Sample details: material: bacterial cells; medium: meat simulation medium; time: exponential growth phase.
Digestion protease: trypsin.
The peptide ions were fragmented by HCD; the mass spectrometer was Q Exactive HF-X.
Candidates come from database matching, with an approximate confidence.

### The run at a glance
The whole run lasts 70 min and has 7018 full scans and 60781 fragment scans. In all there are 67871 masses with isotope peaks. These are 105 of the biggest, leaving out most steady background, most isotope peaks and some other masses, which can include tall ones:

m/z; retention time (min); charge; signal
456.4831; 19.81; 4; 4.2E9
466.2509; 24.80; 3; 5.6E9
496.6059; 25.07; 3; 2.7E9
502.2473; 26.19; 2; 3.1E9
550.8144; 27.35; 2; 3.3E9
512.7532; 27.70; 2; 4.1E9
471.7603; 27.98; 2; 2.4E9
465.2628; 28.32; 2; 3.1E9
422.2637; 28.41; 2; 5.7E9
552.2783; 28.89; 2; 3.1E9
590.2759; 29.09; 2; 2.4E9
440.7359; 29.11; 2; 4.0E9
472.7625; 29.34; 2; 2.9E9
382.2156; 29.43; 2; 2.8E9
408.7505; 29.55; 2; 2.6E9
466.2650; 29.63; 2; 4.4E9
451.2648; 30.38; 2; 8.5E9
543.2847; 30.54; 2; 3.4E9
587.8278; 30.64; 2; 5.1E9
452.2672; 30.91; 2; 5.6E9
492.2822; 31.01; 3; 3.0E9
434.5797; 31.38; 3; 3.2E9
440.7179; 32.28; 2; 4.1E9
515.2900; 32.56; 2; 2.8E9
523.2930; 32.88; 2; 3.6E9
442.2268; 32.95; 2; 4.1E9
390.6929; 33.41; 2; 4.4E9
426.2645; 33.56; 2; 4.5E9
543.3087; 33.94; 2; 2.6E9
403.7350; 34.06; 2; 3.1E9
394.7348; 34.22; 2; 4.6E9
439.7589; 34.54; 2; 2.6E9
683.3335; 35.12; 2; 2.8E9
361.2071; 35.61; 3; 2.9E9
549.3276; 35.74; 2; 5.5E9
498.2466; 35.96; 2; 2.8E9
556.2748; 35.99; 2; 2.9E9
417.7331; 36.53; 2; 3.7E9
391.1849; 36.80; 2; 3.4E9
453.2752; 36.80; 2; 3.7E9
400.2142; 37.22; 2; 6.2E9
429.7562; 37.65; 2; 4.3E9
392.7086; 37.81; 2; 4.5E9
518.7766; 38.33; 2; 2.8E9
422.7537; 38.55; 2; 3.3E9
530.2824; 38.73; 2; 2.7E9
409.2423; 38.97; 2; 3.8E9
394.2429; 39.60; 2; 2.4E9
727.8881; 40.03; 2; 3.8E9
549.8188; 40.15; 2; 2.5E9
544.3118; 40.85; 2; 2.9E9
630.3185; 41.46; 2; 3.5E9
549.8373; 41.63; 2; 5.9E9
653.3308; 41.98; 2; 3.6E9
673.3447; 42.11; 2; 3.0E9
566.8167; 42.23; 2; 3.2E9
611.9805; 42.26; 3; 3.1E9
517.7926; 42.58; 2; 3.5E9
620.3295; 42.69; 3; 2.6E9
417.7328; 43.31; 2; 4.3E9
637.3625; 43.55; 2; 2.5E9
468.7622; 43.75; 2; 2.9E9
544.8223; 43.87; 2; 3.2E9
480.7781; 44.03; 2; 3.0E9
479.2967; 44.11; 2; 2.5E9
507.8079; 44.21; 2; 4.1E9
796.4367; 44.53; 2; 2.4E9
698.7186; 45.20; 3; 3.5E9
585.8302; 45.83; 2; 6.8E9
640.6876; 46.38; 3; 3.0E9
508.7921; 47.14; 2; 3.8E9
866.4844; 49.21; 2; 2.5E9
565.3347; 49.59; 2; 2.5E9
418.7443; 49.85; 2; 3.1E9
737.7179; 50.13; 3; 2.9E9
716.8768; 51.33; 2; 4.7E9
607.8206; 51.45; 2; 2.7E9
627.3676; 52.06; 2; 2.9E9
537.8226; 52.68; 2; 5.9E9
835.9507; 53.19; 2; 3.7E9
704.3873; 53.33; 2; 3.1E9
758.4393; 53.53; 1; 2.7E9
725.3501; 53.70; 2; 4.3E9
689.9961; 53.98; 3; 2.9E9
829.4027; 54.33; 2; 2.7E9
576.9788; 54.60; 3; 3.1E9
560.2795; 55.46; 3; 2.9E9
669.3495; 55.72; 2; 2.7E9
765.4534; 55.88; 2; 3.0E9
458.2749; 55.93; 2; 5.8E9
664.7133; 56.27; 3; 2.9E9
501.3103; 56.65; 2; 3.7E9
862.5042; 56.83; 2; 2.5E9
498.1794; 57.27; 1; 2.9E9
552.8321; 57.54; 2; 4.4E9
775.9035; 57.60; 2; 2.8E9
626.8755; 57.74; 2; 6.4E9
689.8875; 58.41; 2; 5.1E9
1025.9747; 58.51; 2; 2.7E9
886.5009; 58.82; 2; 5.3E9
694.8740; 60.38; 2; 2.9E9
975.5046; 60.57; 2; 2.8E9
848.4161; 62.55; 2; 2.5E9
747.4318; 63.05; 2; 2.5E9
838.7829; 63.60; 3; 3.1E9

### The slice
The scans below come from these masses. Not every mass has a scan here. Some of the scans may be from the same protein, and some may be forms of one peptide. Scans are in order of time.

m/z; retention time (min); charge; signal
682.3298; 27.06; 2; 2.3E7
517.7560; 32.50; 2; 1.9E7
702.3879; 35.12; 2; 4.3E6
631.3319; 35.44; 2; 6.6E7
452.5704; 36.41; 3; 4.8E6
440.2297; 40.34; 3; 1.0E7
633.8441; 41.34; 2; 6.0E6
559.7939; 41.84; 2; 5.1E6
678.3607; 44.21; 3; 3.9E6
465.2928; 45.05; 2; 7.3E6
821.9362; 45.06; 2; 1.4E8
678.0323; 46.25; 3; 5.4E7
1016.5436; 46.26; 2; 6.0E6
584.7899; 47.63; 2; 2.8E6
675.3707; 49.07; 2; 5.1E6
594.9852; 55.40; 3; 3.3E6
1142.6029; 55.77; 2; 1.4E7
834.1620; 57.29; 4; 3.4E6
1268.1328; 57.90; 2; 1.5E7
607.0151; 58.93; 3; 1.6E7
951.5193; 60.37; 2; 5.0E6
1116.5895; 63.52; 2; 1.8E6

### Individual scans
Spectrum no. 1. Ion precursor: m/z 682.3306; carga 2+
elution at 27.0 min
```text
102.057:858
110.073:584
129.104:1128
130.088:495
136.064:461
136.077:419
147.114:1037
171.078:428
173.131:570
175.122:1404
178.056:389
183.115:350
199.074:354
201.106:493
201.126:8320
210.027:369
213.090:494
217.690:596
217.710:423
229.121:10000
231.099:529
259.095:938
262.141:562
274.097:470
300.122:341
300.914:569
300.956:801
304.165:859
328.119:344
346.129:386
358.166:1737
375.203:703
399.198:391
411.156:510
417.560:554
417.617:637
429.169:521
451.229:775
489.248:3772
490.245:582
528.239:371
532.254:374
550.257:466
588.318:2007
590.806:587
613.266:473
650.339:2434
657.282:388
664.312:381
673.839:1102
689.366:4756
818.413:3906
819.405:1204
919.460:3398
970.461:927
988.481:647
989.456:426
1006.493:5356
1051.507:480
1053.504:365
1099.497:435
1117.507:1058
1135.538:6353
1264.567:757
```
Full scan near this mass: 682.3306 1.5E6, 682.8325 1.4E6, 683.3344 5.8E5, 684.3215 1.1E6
Assigned peaks:
- immonium E, 102.057
- y1+, 175.122
- a2+, 201.126
- internal TE-H2O, 213.090
- b2+, 229.121
- internal TE, 231.099
- internal EE, 259.095
- y2+, 304.165
- internal EES-H2O, 328.119
- internal EES, 346.129
- b3+, 358.166
- y3+, 375.203
- y8-H2O++, 451.229
- y4+, 489.248
- b5-H2O+, 528.239
- y5+, 588.318
- b6-H2O+, 657.282
- y6+, 689.366
- y7+, 818.413
- y8+, 919.460
- y9-H2O+, 988.481
- b9+, 989.456
- y9+, 1006.493
- y10+, 1135.538
First choice: VEESTETVNAER
Reliability: almost certain
Protein: histidine kinase (walK, A0AB35G1M1)

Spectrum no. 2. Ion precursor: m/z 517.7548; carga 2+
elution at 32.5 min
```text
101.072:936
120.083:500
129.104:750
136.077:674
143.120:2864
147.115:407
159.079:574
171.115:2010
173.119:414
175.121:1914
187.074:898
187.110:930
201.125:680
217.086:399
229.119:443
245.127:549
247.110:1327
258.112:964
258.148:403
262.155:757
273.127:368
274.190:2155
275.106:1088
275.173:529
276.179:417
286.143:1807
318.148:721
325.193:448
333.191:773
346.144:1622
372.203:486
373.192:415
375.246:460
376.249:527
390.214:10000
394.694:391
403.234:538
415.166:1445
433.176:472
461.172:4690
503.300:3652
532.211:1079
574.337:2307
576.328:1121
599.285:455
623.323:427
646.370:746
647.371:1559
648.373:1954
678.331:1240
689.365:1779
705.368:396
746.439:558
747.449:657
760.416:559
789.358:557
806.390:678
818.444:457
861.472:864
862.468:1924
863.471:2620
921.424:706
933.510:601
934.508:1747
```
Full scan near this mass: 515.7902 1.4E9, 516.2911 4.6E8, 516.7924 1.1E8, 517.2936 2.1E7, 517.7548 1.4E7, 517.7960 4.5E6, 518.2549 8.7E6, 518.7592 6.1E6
Assigned peaks:
- immonium Q, 101.072
- y1+, 175.121
- a2+, 201.125
- b2+, 229.119
- y2+, 274.190
- y7-H2O++, 394.694
- y6+, 678.331
- y7-NH3+, 789.358
- y7+, 806.390
- y8+, 921.424
First choice: LDQGTMDVR
Reliability: highly likely
Protein: histidine kinase (walK, A0AB35G1M1)

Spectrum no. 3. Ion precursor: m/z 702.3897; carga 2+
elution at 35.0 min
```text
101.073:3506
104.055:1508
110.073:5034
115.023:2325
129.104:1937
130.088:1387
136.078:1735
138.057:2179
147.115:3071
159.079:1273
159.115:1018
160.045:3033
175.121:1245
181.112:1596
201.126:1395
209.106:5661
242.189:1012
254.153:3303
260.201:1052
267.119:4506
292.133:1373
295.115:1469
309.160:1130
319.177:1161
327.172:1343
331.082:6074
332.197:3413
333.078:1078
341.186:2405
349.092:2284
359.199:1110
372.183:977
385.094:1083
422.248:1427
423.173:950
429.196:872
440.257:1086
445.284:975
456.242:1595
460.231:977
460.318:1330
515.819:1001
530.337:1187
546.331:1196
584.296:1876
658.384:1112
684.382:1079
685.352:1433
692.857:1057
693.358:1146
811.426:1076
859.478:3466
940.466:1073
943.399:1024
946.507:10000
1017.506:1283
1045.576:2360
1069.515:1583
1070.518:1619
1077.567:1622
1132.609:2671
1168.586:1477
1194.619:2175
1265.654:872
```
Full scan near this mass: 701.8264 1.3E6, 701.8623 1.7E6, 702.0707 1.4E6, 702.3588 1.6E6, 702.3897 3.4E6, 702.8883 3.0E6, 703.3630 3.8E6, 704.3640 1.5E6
Assigned peaks:
- immonium Q, 101.073
- y1-H2O+, 129.104
- y1-NH3+, 130.088
- y1+, 147.115
- b2+, 159.079
- b3-H2O+, 254.153
- y3+, 332.197
- b4-H2O+, 341.186
- b4+, 359.199
- b5-H2O+, 440.257
- y4+, 445.284
- y5+, 546.331
- y8+, 859.478
- y9+, 946.507
- y10+, 1045.576
- y11+, 1132.609
First choice: GTLSVSGQQTIGQK
Reliability: almost certain
Protein: histidine kinase (walK, A0AB35G1M1)
Further peaks fit a co-eluting peptide: HAGYAQEADVTIK, charge 2, m/z 701.86; its peaks: b2+ 209.106, y2+ 260.201, b4+ 429.196, y4+ 460.318, b9+ 943.399, y11+ 1194.619, y12+ 1265.654

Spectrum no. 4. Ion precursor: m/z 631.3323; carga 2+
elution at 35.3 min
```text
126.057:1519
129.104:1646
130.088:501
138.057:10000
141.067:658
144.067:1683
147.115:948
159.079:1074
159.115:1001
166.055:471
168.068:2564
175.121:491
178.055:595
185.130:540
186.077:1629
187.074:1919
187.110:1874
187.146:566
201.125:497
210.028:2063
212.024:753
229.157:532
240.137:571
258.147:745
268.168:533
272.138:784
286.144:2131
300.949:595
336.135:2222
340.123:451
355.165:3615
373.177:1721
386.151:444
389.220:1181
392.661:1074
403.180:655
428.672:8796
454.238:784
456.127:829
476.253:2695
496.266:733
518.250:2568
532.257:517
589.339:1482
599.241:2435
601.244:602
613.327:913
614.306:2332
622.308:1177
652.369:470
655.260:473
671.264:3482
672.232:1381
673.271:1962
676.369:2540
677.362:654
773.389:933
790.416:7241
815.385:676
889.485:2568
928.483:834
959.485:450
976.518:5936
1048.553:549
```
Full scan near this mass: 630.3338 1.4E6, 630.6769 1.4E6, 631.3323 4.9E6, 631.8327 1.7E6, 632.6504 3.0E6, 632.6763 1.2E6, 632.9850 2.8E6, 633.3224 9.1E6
Assigned peaks:
- y1-H2O+, 129.104
- y1-NH3+, 130.088
- y1+, 147.115
- a2+, 159.079
- b2+, 187.074
- a3+, 258.147
- b3+, 286.144
- b4-H2O+, 355.165
- b4+, 373.177
- y4+, 389.220
- b5-H2O+, 454.238
- y5+, 476.253
- y6+, 589.339
- y7+, 676.369
- y8-NH3+, 773.389
- y8+, 790.416
- y9+, 889.485
- y10-NH3+, 959.485
- y10+, 976.518
First choice: ADVSVNSLSGGQK
Reliability: almost certain
Protein: Amino acid ABC transporter ATP-binding protein (KII88_01915, A0AB35FY04)

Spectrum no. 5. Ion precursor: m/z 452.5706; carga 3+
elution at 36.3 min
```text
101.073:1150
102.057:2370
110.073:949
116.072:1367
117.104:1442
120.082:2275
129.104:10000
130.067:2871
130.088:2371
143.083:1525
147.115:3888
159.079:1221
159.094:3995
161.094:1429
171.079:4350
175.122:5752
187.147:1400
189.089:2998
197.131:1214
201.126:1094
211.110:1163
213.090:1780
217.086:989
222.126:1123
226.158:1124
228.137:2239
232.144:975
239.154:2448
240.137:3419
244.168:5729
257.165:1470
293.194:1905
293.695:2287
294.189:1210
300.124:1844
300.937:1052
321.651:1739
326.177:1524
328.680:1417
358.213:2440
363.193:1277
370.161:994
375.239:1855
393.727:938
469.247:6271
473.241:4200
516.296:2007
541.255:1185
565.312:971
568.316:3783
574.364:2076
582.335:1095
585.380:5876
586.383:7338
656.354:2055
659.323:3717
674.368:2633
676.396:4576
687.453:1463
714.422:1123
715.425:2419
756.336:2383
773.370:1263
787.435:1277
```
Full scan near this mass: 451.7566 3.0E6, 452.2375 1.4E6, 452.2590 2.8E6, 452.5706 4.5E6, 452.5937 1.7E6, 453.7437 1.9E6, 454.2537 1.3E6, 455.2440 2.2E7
Assigned peaks: none made
First choice: no reliable match

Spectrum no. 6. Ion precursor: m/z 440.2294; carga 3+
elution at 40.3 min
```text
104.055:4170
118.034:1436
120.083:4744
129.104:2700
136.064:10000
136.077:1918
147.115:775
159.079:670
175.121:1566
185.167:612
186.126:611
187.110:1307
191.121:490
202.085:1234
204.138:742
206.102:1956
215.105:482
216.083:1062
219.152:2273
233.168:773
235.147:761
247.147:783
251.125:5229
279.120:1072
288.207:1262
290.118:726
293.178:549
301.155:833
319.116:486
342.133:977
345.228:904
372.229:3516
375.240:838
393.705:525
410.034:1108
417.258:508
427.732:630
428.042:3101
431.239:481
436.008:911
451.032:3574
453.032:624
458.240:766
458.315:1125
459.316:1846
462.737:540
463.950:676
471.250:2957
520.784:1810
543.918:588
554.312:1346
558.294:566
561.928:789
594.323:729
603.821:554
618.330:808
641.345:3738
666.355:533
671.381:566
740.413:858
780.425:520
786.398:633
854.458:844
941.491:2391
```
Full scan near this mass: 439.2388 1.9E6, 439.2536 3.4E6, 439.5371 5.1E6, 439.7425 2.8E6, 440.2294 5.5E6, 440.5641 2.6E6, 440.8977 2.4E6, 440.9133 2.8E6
Assigned peaks:
- immonium M, 104.055
- immonium F, 120.083
- y1+, 175.121
- a2+, 251.125
- b2+, 279.120
- y2+, 288.207
- internal VSN, 301.155
- y7++, 427.732
- y8-NH3++, 462.737
- y8++, 471.250
- y9++, 520.784
- y4+, 554.312
- y10++, 594.323
- y5+, 641.345
- y6+, 740.413
- y7+, 854.458
- y8+, 941.491
First choice: MFVSNVSHELR
Reliability: almost certain
Protein: histidine kinase (walK, A0AB35G1M1)

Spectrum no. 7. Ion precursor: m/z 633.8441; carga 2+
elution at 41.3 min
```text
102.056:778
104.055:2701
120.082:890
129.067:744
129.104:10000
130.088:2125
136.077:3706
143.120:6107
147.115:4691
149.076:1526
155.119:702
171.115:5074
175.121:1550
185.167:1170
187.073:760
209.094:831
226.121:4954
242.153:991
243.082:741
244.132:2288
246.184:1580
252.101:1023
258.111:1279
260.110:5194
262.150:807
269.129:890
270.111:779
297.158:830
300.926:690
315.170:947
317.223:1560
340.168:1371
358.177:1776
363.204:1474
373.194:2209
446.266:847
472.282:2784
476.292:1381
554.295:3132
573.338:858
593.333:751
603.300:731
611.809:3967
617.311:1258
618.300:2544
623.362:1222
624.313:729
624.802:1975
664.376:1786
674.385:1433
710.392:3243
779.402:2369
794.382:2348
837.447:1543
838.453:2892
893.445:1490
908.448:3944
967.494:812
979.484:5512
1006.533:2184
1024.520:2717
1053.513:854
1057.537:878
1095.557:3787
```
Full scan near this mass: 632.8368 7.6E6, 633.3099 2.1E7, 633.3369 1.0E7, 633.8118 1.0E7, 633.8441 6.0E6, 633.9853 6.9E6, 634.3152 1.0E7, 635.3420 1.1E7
Assigned peaks:
- immonium E, 102.056
- immonium F, 120.082
- a2+, 143.120
- b2+, 171.115
- y1+, 175.121
- b3+, 242.153
- internal AGE, 258.111
- y3+, 363.204
- y4+, 476.292
- y5+, 623.362
- y6+, 710.392
- y7+, 838.453
- y8+, 967.494
- y9+, 1024.520
- y10+, 1095.557
First choice: AVAGEQSFLTSR at M+1
Reliability: highly likely
Protein: histidine kinase (walK, A0AB35G1M1)

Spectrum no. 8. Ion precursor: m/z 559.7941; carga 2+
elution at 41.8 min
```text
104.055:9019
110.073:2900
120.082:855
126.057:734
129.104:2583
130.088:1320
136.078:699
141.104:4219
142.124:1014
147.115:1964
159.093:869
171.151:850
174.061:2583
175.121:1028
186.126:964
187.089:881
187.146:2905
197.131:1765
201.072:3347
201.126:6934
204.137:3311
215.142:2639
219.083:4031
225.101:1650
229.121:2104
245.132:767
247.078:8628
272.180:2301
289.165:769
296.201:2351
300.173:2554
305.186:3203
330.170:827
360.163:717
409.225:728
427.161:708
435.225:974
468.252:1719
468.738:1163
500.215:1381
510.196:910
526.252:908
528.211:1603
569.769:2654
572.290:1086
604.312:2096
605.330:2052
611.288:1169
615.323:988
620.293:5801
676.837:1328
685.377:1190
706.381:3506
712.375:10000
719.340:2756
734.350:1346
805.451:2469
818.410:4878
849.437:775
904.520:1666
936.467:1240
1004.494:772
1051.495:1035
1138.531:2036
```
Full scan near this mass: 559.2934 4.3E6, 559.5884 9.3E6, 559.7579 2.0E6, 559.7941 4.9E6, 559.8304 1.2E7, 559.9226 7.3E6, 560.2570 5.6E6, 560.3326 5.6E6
Assigned peaks:
- immonium W, 159.093
- y1+, 175.121
- a2+, 272.180
- y2+, 289.165
- b2+, 300.173
- y5+, 604.312
- y6+, 719.340
- y7+, 818.410
- y8+, 1004.494
First choice: IWVDSVENR at M+1
Reliability: highly likely
Protein: histidine kinase (walK, A0AB35G1M1)

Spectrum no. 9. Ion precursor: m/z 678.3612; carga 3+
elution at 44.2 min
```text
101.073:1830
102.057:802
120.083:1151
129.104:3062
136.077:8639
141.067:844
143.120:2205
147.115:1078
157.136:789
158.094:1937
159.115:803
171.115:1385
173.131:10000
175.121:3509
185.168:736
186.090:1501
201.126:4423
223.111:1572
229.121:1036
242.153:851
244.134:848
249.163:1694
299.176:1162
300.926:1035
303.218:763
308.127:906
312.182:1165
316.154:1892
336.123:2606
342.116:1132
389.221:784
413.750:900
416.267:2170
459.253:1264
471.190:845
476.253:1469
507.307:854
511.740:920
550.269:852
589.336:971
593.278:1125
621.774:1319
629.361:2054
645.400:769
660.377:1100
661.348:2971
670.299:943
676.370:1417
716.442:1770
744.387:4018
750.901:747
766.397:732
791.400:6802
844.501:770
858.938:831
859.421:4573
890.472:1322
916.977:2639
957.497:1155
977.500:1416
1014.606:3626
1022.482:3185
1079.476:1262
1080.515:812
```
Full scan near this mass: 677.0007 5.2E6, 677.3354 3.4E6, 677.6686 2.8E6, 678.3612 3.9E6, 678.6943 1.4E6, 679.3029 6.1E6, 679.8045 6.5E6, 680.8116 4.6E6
Relative to scan 4, the neutral mass is about 771.41 Da heavier. Shared peaks include scan 4's y1+, y4+, y5+, y6+ and y7+.
Assigned peaks:
- immonium Q, 101.073
- y1-H2O+, 129.104
- y1+, 147.115
- a2+, 173.131
- b2+, 201.126
- b3+, 316.154
- y4+, 389.221
- y5+, 476.253
- y6+, 589.336
- y7+, 676.370
- y8+, 791.400
- y9+, 890.472
- y18++, 916.977
- b9+, 957.497
- y10+, 977.500
First choice: TVDLVDKADVSVN[Deamidated]SLSGGQK
Reliability: almost certain
Protein: Amino acid ABC transporter ATP-binding protein (KII88_01915, A0AB35FY04)

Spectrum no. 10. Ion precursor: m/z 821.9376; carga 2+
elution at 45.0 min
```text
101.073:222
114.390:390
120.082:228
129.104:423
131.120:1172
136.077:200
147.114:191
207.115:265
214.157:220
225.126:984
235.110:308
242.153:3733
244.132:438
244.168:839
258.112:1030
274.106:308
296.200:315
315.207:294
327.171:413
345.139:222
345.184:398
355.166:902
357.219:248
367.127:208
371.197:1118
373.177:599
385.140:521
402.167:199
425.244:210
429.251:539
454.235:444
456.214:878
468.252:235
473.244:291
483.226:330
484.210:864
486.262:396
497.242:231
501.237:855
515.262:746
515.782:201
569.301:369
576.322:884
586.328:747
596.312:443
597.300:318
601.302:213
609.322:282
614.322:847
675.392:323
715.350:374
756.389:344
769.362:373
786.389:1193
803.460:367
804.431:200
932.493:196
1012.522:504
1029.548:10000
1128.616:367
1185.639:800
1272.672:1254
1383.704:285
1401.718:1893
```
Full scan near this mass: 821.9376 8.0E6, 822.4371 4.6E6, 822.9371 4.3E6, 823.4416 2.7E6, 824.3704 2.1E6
Assigned peaks:
- immonium Q, 101.073
- immonium F, 120.082
- y1-H2O+, 129.104
- y1+, 147.114
- a2+, 214.157
- b2-NH3+, 225.126
- b2+, 242.153
- internal SGV, 244.132
- y2+, 244.168
- internal QE, 258.112
- internal ESG, 274.106
- y3+, 315.207
- internal PEQ, 355.166
- b3+, 371.197
- internal ESGV, 373.177
- internal QESG, 402.167
- y4+, 429.251
- internal VPEQ, 454.235
- b5-H2O+, 497.242
- y5+, 576.322
- a6+, 586.328
- b6-H2O+, 596.312
- b6-NH3+, 597.300
- internal PEQVF, 601.302
- b6+, 614.322
- y6+, 675.392
- internal PEQVFN, 715.350
- y14-H2O++, 756.389
- y8+, 932.493
- y9-NH3+, 1012.522
- y9+, 1029.548
- y10+, 1128.616
- y11+, 1185.639
- y12+, 1272.672
- y13-H2O+, 1383.704
- y13+, 1401.718
First choice: IQESGVPEQVFNAPK
Reliability: almost certain
Protein: Amino acid ABC transporter ATP-binding protein (KII88_01915, A0AB35FY04)

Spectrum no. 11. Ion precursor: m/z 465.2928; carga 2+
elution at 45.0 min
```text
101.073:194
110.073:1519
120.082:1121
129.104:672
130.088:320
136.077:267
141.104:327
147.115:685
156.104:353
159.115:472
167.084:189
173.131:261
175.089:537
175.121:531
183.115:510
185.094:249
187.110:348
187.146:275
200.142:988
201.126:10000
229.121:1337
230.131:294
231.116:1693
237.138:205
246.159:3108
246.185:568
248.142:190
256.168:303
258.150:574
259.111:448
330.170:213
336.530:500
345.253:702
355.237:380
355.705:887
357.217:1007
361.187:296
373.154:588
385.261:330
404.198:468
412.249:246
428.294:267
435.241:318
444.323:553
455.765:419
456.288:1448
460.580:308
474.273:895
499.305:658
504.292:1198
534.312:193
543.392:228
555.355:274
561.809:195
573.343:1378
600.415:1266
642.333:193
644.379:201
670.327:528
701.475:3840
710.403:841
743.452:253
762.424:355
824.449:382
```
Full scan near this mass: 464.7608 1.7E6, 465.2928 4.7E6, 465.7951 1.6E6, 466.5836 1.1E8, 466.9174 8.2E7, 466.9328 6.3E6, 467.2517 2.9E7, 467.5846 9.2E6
Assigned peaks:
- y1-H2O+, 129.104
- y1-NH3+, 130.088
- y1+, 147.115
- a2+, 201.126
- b2+, 229.121
- y2+, 246.185
- internal GVV, 256.168
- internal TGV, 258.150
- b3+, 330.170
- y3+, 345.253
- internal GVVV, 355.237
- internal TGVV, 357.217
- y4+, 444.323
- p-H2O++, 456.288
- y5+, 543.392
- y6+, 600.415
First choice: DITGVVVVK
Reliability: almost certain
Protein: histidine kinase (walK, A0AB35G1M1)

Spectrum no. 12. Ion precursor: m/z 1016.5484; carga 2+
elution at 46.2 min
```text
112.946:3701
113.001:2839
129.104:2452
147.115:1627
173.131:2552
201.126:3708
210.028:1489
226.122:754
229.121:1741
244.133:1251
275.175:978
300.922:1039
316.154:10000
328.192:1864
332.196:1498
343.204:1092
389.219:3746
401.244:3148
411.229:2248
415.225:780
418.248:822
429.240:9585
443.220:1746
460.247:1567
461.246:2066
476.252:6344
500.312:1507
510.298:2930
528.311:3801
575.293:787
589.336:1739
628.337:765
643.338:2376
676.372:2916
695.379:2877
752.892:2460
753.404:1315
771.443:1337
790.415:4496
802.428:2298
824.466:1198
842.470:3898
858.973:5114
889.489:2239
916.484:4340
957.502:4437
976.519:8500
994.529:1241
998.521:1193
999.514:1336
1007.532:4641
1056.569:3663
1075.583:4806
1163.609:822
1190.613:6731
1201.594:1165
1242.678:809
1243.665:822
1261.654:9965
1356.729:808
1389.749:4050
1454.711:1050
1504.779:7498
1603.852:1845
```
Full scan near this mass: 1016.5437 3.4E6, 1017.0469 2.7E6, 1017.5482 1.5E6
Against scan 9, this peptide measures about 0.98 Da lighter. The peaks in common include scan 9's b2+, b3+, b9+, y1+, y4+, y5+, y6+ and y7+. Shifted by that mass, divided by the ion's charge: scan 9's y8+ to 790.415, y9+ to 889.489, y10+ to 976.519, y18++ to 916.484.
Assigned peaks:
- y1-H2O+, 129.104
- y1+, 147.115
- a2+, 173.131
- b2+, 201.126
- internal DL, 229.121
- internal DK, 244.133
- y2+, 275.175
- b3+, 316.154
- internal VDL, 328.192
- y3+, 332.196
- internal VDK, 343.204
- y4+, 389.219
- a4+, 401.244
- b4-H2O+, 411.229
- b4+, 429.240
- internal DLVD, 443.220
- y5+, 476.252
- a5+, 500.312
- b5-H2O+, 510.298
- b5+, 528.311
- y6+, 589.336
- b6+, 643.338
- y7+, 676.372
- y14++, 695.379
- y15++, 752.892
- y8+, 790.415
- y16++, 802.428
- b8-H2O+, 824.466
- b8+, 842.470
- y17++, 858.973
- y9+, 889.489
- y18++, 916.484
- b9+, 957.502
- y10+, 976.519
- p-H2O++, 1007.532
- b10+, 1056.569
- y11+, 1075.583
- y12+, 1190.613
- b12+, 1242.678
- y13+, 1261.654
- b13+, 1356.729
- y14+, 1389.749
- y15+, 1504.779
- y16+, 1603.852
First choice: TVDLVDKADVSVNSLSGGQK
Reliability: almost certain
Protein: Amino acid ABC transporter ATP-binding protein (KII88_01915, A0AB35FY04)

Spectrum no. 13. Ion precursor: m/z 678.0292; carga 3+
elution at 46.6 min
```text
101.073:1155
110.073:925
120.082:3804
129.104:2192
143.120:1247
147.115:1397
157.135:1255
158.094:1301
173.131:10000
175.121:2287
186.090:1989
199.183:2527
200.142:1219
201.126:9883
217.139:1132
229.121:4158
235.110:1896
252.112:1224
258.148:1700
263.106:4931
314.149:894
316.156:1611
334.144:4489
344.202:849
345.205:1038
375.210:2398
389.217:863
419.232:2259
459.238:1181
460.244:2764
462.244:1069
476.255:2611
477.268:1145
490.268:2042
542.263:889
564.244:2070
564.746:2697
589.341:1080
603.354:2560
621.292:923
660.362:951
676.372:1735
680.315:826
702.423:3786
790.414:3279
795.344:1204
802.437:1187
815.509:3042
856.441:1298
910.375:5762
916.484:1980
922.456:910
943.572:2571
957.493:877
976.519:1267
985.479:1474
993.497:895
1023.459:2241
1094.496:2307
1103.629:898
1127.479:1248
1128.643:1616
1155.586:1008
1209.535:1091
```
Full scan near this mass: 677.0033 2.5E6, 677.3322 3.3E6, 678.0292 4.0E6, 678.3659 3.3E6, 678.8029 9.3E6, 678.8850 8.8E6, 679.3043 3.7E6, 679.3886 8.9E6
The same neutral mass as scan 12, in a different charge state and at about the same time. Shared peaks include that scan's y4+, y5+, y6+, y7+, y8+, y10+, y16++ and y18++.
Assigned peaks:
- immonium Q, 101.073
- y1-H2O+, 129.104
- y1+, 147.115
- a2+, 173.131
- b2+, 201.126
- y2-NH3+, 258.148
- b3+, 316.156
- y4+, 389.217
- y5+, 476.255
- y6+, 589.341
- y7+, 676.372
- y8+, 790.414
- y16++, 802.437
- y18++, 916.484
- b9+, 957.493
- y10+, 976.519
First choice: TVDLVDKADVSVNSLSGGQK
Reliability: almost certain
Protein: Amino acid ABC transporter ATP-binding protein (KII88_01915, A0AB35FY04)
Further peaks fit a co-eluting peptide: DIGQQIVLAGSAGK, charge 2, m/z 678.89; its peaks: b2+ 229.121, y5+ 419.232, y6+ 490.268, b5+ 542.263, y7+ 603.354, y8+ 702.423, y9+ 815.509, y10+ 943.572, y12+ 1128.643

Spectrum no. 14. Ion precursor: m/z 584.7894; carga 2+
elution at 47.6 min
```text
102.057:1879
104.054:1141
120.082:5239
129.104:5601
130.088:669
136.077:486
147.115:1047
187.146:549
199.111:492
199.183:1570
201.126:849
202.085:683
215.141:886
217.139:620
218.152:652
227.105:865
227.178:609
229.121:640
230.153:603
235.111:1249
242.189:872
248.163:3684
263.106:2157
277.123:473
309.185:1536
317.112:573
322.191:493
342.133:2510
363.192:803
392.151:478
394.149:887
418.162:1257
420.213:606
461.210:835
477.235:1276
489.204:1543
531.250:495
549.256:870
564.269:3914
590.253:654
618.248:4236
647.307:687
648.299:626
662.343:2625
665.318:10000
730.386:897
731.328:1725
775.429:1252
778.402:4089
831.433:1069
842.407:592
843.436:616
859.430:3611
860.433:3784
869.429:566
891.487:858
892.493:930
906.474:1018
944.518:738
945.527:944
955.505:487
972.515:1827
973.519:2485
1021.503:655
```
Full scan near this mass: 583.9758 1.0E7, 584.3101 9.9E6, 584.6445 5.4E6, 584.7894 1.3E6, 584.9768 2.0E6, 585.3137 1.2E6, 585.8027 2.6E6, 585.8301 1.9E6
Assigned peaks:
- immonium E, 102.057
- immonium M, 104.054
- immonium F, 120.082
- y1-H2O+, 129.104
- y1-NH3+, 130.088
- y1+, 147.115
- y2-NH3+, 201.126
- y2+, 218.152
- a2+, 235.111
- b2+, 263.106
- b3+, 394.149
- y4+, 420.213
- y5-H2O+, 531.250
- y5+, 549.256
- y6+, 662.343
- y7+, 775.429
- y8+, 906.474
- y9+, 1021.503
First choice: FDMIIESDAK
Reliability: almost certain
Protein: histidine kinase (walK, A0AB35G1M1)
Further peaks fit a co-eluting peptide: KIPEDFEIITSNDTK, charge 3, m/z 583.98; its peaks: b2+ 242.189, y2+ 248.163, y3+ 363.192, y4+ 477.235, y5+ 564.269, y6+ 665.318, b6+ 730.386, y7+ 778.402, b7+ 859.430, y8+ 891.487, b8+ 972.515

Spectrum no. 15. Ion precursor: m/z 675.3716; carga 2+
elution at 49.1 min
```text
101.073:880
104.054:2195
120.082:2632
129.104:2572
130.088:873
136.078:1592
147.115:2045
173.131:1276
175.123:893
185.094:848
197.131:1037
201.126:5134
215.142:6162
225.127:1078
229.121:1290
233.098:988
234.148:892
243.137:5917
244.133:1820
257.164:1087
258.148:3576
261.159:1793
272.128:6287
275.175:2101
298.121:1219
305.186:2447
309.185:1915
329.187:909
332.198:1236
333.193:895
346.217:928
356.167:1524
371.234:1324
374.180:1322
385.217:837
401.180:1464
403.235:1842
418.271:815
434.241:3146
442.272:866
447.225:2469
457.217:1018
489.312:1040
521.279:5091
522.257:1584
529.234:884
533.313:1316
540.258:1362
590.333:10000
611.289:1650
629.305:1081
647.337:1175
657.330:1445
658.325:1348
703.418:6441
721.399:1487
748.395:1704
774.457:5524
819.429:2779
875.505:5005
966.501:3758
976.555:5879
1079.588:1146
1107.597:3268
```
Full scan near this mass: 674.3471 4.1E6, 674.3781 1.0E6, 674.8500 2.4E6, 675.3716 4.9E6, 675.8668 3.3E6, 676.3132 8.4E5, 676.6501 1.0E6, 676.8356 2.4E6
Assigned peaks:
- immonium M, 104.054
- internal VT-CO, 173.131
- y1+, 175.123
- internal VT, 201.126
- a2+, 215.142
- b2-H2O+, 225.127
- internal MT, 233.098
- b2+, 243.137
- internal GVT, 258.148
- y3+, 333.193
- b3-H2O+, 356.167
- internal LGVT, 371.234
- b3+, 374.180
- y4+, 434.241
- b4-H2O+, 457.217
- y5+, 533.313
- y6+, 590.333
- b6-H2O+, 629.305
- y7+, 703.418
- y8+, 774.457
- y9+, 875.505
- y10+, 976.555
- y11+, 1107.597
First choice: ELMTTALGVTTGR
Reliability: highly likely
Protein: histidine kinase (walK, A0AB35G1M1)

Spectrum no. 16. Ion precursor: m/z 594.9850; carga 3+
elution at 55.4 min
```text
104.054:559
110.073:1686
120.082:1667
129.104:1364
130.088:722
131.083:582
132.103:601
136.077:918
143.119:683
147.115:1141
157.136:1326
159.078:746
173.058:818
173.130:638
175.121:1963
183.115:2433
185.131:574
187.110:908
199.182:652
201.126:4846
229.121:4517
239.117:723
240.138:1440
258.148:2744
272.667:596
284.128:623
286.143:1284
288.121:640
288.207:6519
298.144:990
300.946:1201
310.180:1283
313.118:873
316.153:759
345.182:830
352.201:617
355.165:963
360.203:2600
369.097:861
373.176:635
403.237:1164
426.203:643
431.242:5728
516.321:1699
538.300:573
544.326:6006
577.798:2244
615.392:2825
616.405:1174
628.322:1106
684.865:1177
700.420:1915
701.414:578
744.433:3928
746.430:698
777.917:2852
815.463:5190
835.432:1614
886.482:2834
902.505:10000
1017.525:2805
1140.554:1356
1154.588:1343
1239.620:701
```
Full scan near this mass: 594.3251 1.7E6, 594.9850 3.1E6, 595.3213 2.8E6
Assigned peaks:
- immonium M, 104.054
- immonium H, 110.073
- internal LA-CO, 157.136
- internal DG, 173.058
- y1+, 175.121
- internal LA, 185.131
- internal SV, 187.110
- a2+, 201.126
- b2+, 229.121
- internal TH, 239.117
- y5++, 272.667
- b3-H2O+, 298.144
- b3+, 316.153
- internal LTH, 352.201
- y3+, 360.203
- y4+, 431.242
- y5+, 544.326
- y11++, 577.798
- y12++, 628.322
- y13++, 684.865
- y7+, 700.420
- y15++, 777.917
- y16++, 835.432
- y9+, 886.482
- y10+, 1017.525
- b11+, 1140.554
- y11+, 1154.588
- b12+, 1239.620
First choice: LDSVLTHMADGVLAANR
Reliability: almost certain
Protein: histidine kinase (walK, A0AB35G1M1)

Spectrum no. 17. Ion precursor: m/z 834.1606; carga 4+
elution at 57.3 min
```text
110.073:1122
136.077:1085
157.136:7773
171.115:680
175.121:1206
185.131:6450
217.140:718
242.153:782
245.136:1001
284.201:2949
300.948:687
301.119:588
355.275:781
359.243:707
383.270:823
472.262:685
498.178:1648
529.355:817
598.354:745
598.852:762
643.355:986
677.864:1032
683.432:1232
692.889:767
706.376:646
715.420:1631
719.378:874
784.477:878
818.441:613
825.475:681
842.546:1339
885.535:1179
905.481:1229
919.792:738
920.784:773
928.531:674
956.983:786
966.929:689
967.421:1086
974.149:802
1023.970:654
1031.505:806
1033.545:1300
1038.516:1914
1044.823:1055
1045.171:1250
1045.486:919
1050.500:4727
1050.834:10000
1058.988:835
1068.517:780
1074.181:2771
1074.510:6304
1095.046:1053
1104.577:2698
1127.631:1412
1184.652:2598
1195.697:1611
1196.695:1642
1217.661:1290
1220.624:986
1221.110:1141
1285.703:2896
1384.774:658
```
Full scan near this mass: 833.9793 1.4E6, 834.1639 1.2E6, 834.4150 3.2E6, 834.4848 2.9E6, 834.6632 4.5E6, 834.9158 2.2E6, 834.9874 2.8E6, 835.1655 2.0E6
Assigned peaks:
- immonium H, 110.073
- immonium Y, 136.077
- a2+, 157.136
- y1+, 175.121
- b2+, 185.131
- b3+, 242.153
- internal AGGD, 301.119
- y12++, 677.864
- y13++, 706.376
- y6+, 719.378
- y7+, 818.441
- y8+, 905.481
- y25+++, 919.792
- y18++, 956.983
- y26+++, 974.149
- y28+++, 1031.505
- y9+, 1033.545
- y19++, 1038.516
- y29+++, 1050.500
- y29+++ isotope, 1050.834
- b20++, 1058.988
- y30+++, 1074.181
- y30+++ isotope, 1074.510
- y10+, 1104.577
- y11+, 1217.661
- y22++, 1220.624
First choice: IAGGDYSMVNHIYGSDELGHLAQSVNELSTR
Reliability: almost certain
Protein: histidine kinase (walK, A0AB35G1M1)
Further peaks fit a co-eluting peptide: VAIVTGGGQGIGEGIALR, charge 2, m/z 834.49; its peaks: b2+ 171.115, b3+ 284.201, y3+ 359.243, b4+ 383.270, y5+ 529.355, y7+ 715.420, y12+ 1127.631, y13+ 1184.652, y14+ 1285.703, y15+ 1384.774

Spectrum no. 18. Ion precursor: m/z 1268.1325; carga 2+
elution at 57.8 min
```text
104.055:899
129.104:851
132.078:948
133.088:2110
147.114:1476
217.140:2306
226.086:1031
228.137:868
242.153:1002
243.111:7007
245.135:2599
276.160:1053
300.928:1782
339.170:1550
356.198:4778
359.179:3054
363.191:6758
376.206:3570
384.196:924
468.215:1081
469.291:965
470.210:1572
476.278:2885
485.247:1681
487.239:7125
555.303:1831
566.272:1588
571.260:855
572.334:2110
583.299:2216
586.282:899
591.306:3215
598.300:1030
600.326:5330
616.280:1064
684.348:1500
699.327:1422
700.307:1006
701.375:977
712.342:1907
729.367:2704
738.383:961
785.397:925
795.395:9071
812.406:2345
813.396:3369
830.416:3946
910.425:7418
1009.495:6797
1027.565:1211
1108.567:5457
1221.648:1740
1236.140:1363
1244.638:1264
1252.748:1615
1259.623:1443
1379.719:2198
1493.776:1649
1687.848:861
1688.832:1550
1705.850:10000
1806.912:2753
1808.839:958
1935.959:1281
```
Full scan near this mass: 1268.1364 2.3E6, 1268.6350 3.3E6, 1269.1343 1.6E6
Assigned peaks:
- immonium M, 104.055
- y1-H2O+, 129.104
- y1+, 147.114
- a2+, 217.140
- internal LN, 228.137
- internal QL, 242.153
- internal NQ, 243.111
- b2+, 245.135
- y2+, 276.160
- internal LNQ, 356.198
- b3+, 359.179
- y3+, 363.191
- b4-NH3+, 470.210
- y4+, 476.278
- b4+, 487.239
- a5+, 572.334
- b5-NH3+, 583.299
- y5+, 591.306
- b5+, 600.326
- a6+, 701.375
- b6-NH3+, 712.342
- b6+, 729.367
- y14-H2O++, 738.383
- y7+, 795.395
- b7-H2O+, 812.406
- b7-NH3+, 813.396
- b7+, 830.416
- y8+, 910.425
- y9+, 1009.495
- y10+, 1108.567
- y11+, 1221.648
- p-NH3++, 1259.623
- y13+, 1379.719
- y14+, 1493.776
- y16-H2O+, 1687.848
- y16-NH3+, 1688.832
- y16+, 1705.850
- y17+, 1806.912
- y18+, 1935.959
First choice: MLNQLETPDNGTIVVDGFDISEK
Reliability: almost certain
Protein: Amino acid ABC transporter ATP-binding protein (KII88_01915, A0AB35FY04)

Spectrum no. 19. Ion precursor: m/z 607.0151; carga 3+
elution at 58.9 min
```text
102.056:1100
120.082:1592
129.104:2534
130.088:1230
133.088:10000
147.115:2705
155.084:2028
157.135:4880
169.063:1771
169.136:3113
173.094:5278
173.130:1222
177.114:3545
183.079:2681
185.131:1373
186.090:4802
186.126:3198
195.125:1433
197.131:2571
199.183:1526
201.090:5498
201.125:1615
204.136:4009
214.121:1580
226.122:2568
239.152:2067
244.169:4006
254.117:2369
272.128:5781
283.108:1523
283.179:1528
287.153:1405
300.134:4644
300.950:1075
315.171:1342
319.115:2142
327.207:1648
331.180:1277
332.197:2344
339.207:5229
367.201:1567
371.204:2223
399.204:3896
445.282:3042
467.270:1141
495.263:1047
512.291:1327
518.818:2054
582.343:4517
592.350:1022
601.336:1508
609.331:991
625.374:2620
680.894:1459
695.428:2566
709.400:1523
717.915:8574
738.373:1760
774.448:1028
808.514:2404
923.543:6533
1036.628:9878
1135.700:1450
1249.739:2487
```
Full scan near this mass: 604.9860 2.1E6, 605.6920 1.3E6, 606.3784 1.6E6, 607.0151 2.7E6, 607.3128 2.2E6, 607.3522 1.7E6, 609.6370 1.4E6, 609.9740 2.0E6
Assigned peaks:
- a1+, 102.056
- y1-H2O+, 129.104
- y1-NH3+, 130.088
- y1+, 147.115
- internal AI-CO, 157.135
- a2+, 173.094
- b2-H2O+, 183.079
- internal AI, 185.131
- internal GQ, 186.090
- y2-H2O+, 186.126
- b2+, 201.090
- y2+, 204.136
- internal NV, 214.121
- b3-H2O+, 254.117
- b3+, 272.128
- internal GQN, 300.134
- y3-NH3+, 315.171
- internal NVI, 327.207
- y3+, 332.197
- b4-H2O+, 367.201
- internal GQNV, 399.204
- y4+, 445.282
- y9++, 518.818
- y5+, 582.343
- p-NH3+++, 601.336
- y11++, 625.374
- y12-NH3++, 680.894
- y6+, 695.428
- y13-NH3++, 709.400
- y13++, 717.915
- y7+, 808.514
- y8+, 923.543
- y9+, 1036.628
- y10+, 1135.700
- y11+, 1249.739
First choice: EAAIGQNVIDLLHLQGK
Reliability: almost certain
Protein: histidine kinase (walK, A0AB35G1M1)

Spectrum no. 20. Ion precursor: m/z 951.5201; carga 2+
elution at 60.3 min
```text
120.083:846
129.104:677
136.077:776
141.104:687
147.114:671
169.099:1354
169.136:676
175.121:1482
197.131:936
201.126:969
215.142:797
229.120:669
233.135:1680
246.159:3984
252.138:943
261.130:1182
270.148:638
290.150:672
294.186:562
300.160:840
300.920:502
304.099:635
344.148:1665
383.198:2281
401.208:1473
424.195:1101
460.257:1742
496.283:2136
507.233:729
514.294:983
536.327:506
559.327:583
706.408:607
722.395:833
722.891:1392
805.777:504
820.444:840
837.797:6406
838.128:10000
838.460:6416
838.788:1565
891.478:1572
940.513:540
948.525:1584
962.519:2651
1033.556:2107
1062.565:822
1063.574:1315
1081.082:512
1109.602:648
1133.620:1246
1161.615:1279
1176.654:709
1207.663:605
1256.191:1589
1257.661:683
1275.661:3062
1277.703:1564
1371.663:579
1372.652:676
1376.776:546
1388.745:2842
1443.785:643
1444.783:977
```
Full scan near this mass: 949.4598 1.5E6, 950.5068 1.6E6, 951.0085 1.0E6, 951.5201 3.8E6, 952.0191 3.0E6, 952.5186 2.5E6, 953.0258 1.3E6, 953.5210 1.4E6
Assigned peaks:
- immonium F, 120.083
- y1+, 175.121
- y2+, 290.150
- b3+, 300.160
- b4-H2O+, 383.198
- b4+, 401.208
- y4+, 460.257
- b5-H2O+, 496.283
- b5+, 514.294
- y5+, 559.327
- y7+, 820.444
- y8+, 891.478
- y9+, 962.519
- y10+, 1033.556
- y11+, 1161.615
- y12+, 1275.661
- y13+, 1388.745
First choice: GEITIINQAAANFVGIDR
Reliability: almost certain
Protein: histidine kinase (walK, A0AB35G1M1)

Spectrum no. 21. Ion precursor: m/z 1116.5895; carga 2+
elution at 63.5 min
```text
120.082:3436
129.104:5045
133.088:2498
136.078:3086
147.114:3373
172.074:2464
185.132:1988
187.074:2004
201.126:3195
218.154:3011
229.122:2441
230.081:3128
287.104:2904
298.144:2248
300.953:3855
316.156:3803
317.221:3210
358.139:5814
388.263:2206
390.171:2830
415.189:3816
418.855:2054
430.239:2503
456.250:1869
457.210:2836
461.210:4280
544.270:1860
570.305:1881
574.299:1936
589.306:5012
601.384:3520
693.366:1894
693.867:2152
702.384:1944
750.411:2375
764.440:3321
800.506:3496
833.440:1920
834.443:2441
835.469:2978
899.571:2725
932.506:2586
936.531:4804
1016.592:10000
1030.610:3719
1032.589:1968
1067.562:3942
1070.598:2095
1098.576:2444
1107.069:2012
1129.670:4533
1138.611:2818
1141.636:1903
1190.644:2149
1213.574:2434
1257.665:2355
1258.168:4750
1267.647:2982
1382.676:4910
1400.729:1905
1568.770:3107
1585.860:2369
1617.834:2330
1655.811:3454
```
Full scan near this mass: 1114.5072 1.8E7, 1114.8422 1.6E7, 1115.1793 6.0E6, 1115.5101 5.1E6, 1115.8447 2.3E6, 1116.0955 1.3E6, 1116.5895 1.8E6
Assigned peaks:
- y1-H2O+, 129.104
- y1+, 147.114
- a2+, 201.126
- b2+, 229.122
- b3-H2O+, 298.144
- b3+, 316.156
- b5+, 544.270
- y7+, 589.306
- y8+, 702.384
- y9+, 833.440
- y9+ isotope, 834.443
- y10+, 932.506
- p-NH3++, 1107.069
First choice: DISLDIAENEVVVMIGPSGSGK at M+2
Reliability: highly likely
Protein: Amino acid ABC transporter ATP-binding protein (KII88_01915, A0AB35FY04)

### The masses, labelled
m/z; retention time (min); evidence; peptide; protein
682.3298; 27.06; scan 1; VEESTETVNAER; walK
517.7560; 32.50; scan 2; LDQGTMDVR; walK
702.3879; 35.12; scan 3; GTLSVSGQQTIGQK; walK
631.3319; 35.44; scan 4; ADVSVNSLSGGQK; Amino acid ABC transporter ATP-binding protein (A0AB35FY04)
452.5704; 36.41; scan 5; not assigned; -
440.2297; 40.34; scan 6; MFVSNVSHELR; walK
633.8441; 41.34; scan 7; AVAGEQSFLTSR at M+1; walK
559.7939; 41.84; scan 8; IWVDSVENR at M+1; walK
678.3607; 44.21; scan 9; TVDLVDKADVSVN[Deamidated]SLSGGQK; Amino acid ABC transporter ATP-binding protein (A0AB35FY04)
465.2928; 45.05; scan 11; DITGVVVVK; walK
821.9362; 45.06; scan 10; IQESGVPEQVFNAPK; Amino acid ABC transporter ATP-binding protein (A0AB35FY04)
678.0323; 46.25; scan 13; TVDLVDKADVSVNSLSGGQK; Amino acid ABC transporter ATP-binding protein (A0AB35FY04)
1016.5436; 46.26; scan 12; TVDLVDKADVSVNSLSGGQK; Amino acid ABC transporter ATP-binding protein (A0AB35FY04)
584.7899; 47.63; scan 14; FDMIIESDAK; walK
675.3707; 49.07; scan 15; ELMTTALGVTTGR; walK
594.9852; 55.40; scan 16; LDSVLTHMADGVLAANR; walK
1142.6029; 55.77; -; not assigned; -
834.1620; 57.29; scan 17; IAGGDYSMVNHIYGSDELGHLAQSVNELSTR; walK
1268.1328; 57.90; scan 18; MLNQLETPDNGTIVVDGFDISEK; Amino acid ABC transporter ATP-binding protein (A0AB35FY04)
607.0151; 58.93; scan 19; EAAIGQNVIDLLHLQGK; walK
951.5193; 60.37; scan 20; GEITIINQAAANFVGIDR; walK
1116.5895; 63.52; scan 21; DISLDIAENEVVVMIGPSGSGK at M+2; Amino acid ABC transporter ATP-binding protein (A0AB35FY04)

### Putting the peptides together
- Scans 1, 2, 3, 6, 7, 8, 11, 14, 15, 16, 17, 19 and 20: 13 peptides of histidine kinase (walK, A0AB35G1M1). These scans cover residues 102-115, 124-135, 145-157, 160-168, 221-263, 266-282, 284-318, 380-390, 441-449, 466-475 and 591-599 of its 623 residues.
- Scans 4, 9, 10, 12, 13, 18 and 21: 5 peptides of Amino acid ABC transporter ATP-binding protein (KII88_01915, A0AB35FY04). These scans cover residues 27-48, 54-76, 131-150 and 222-236 of its 250 residues.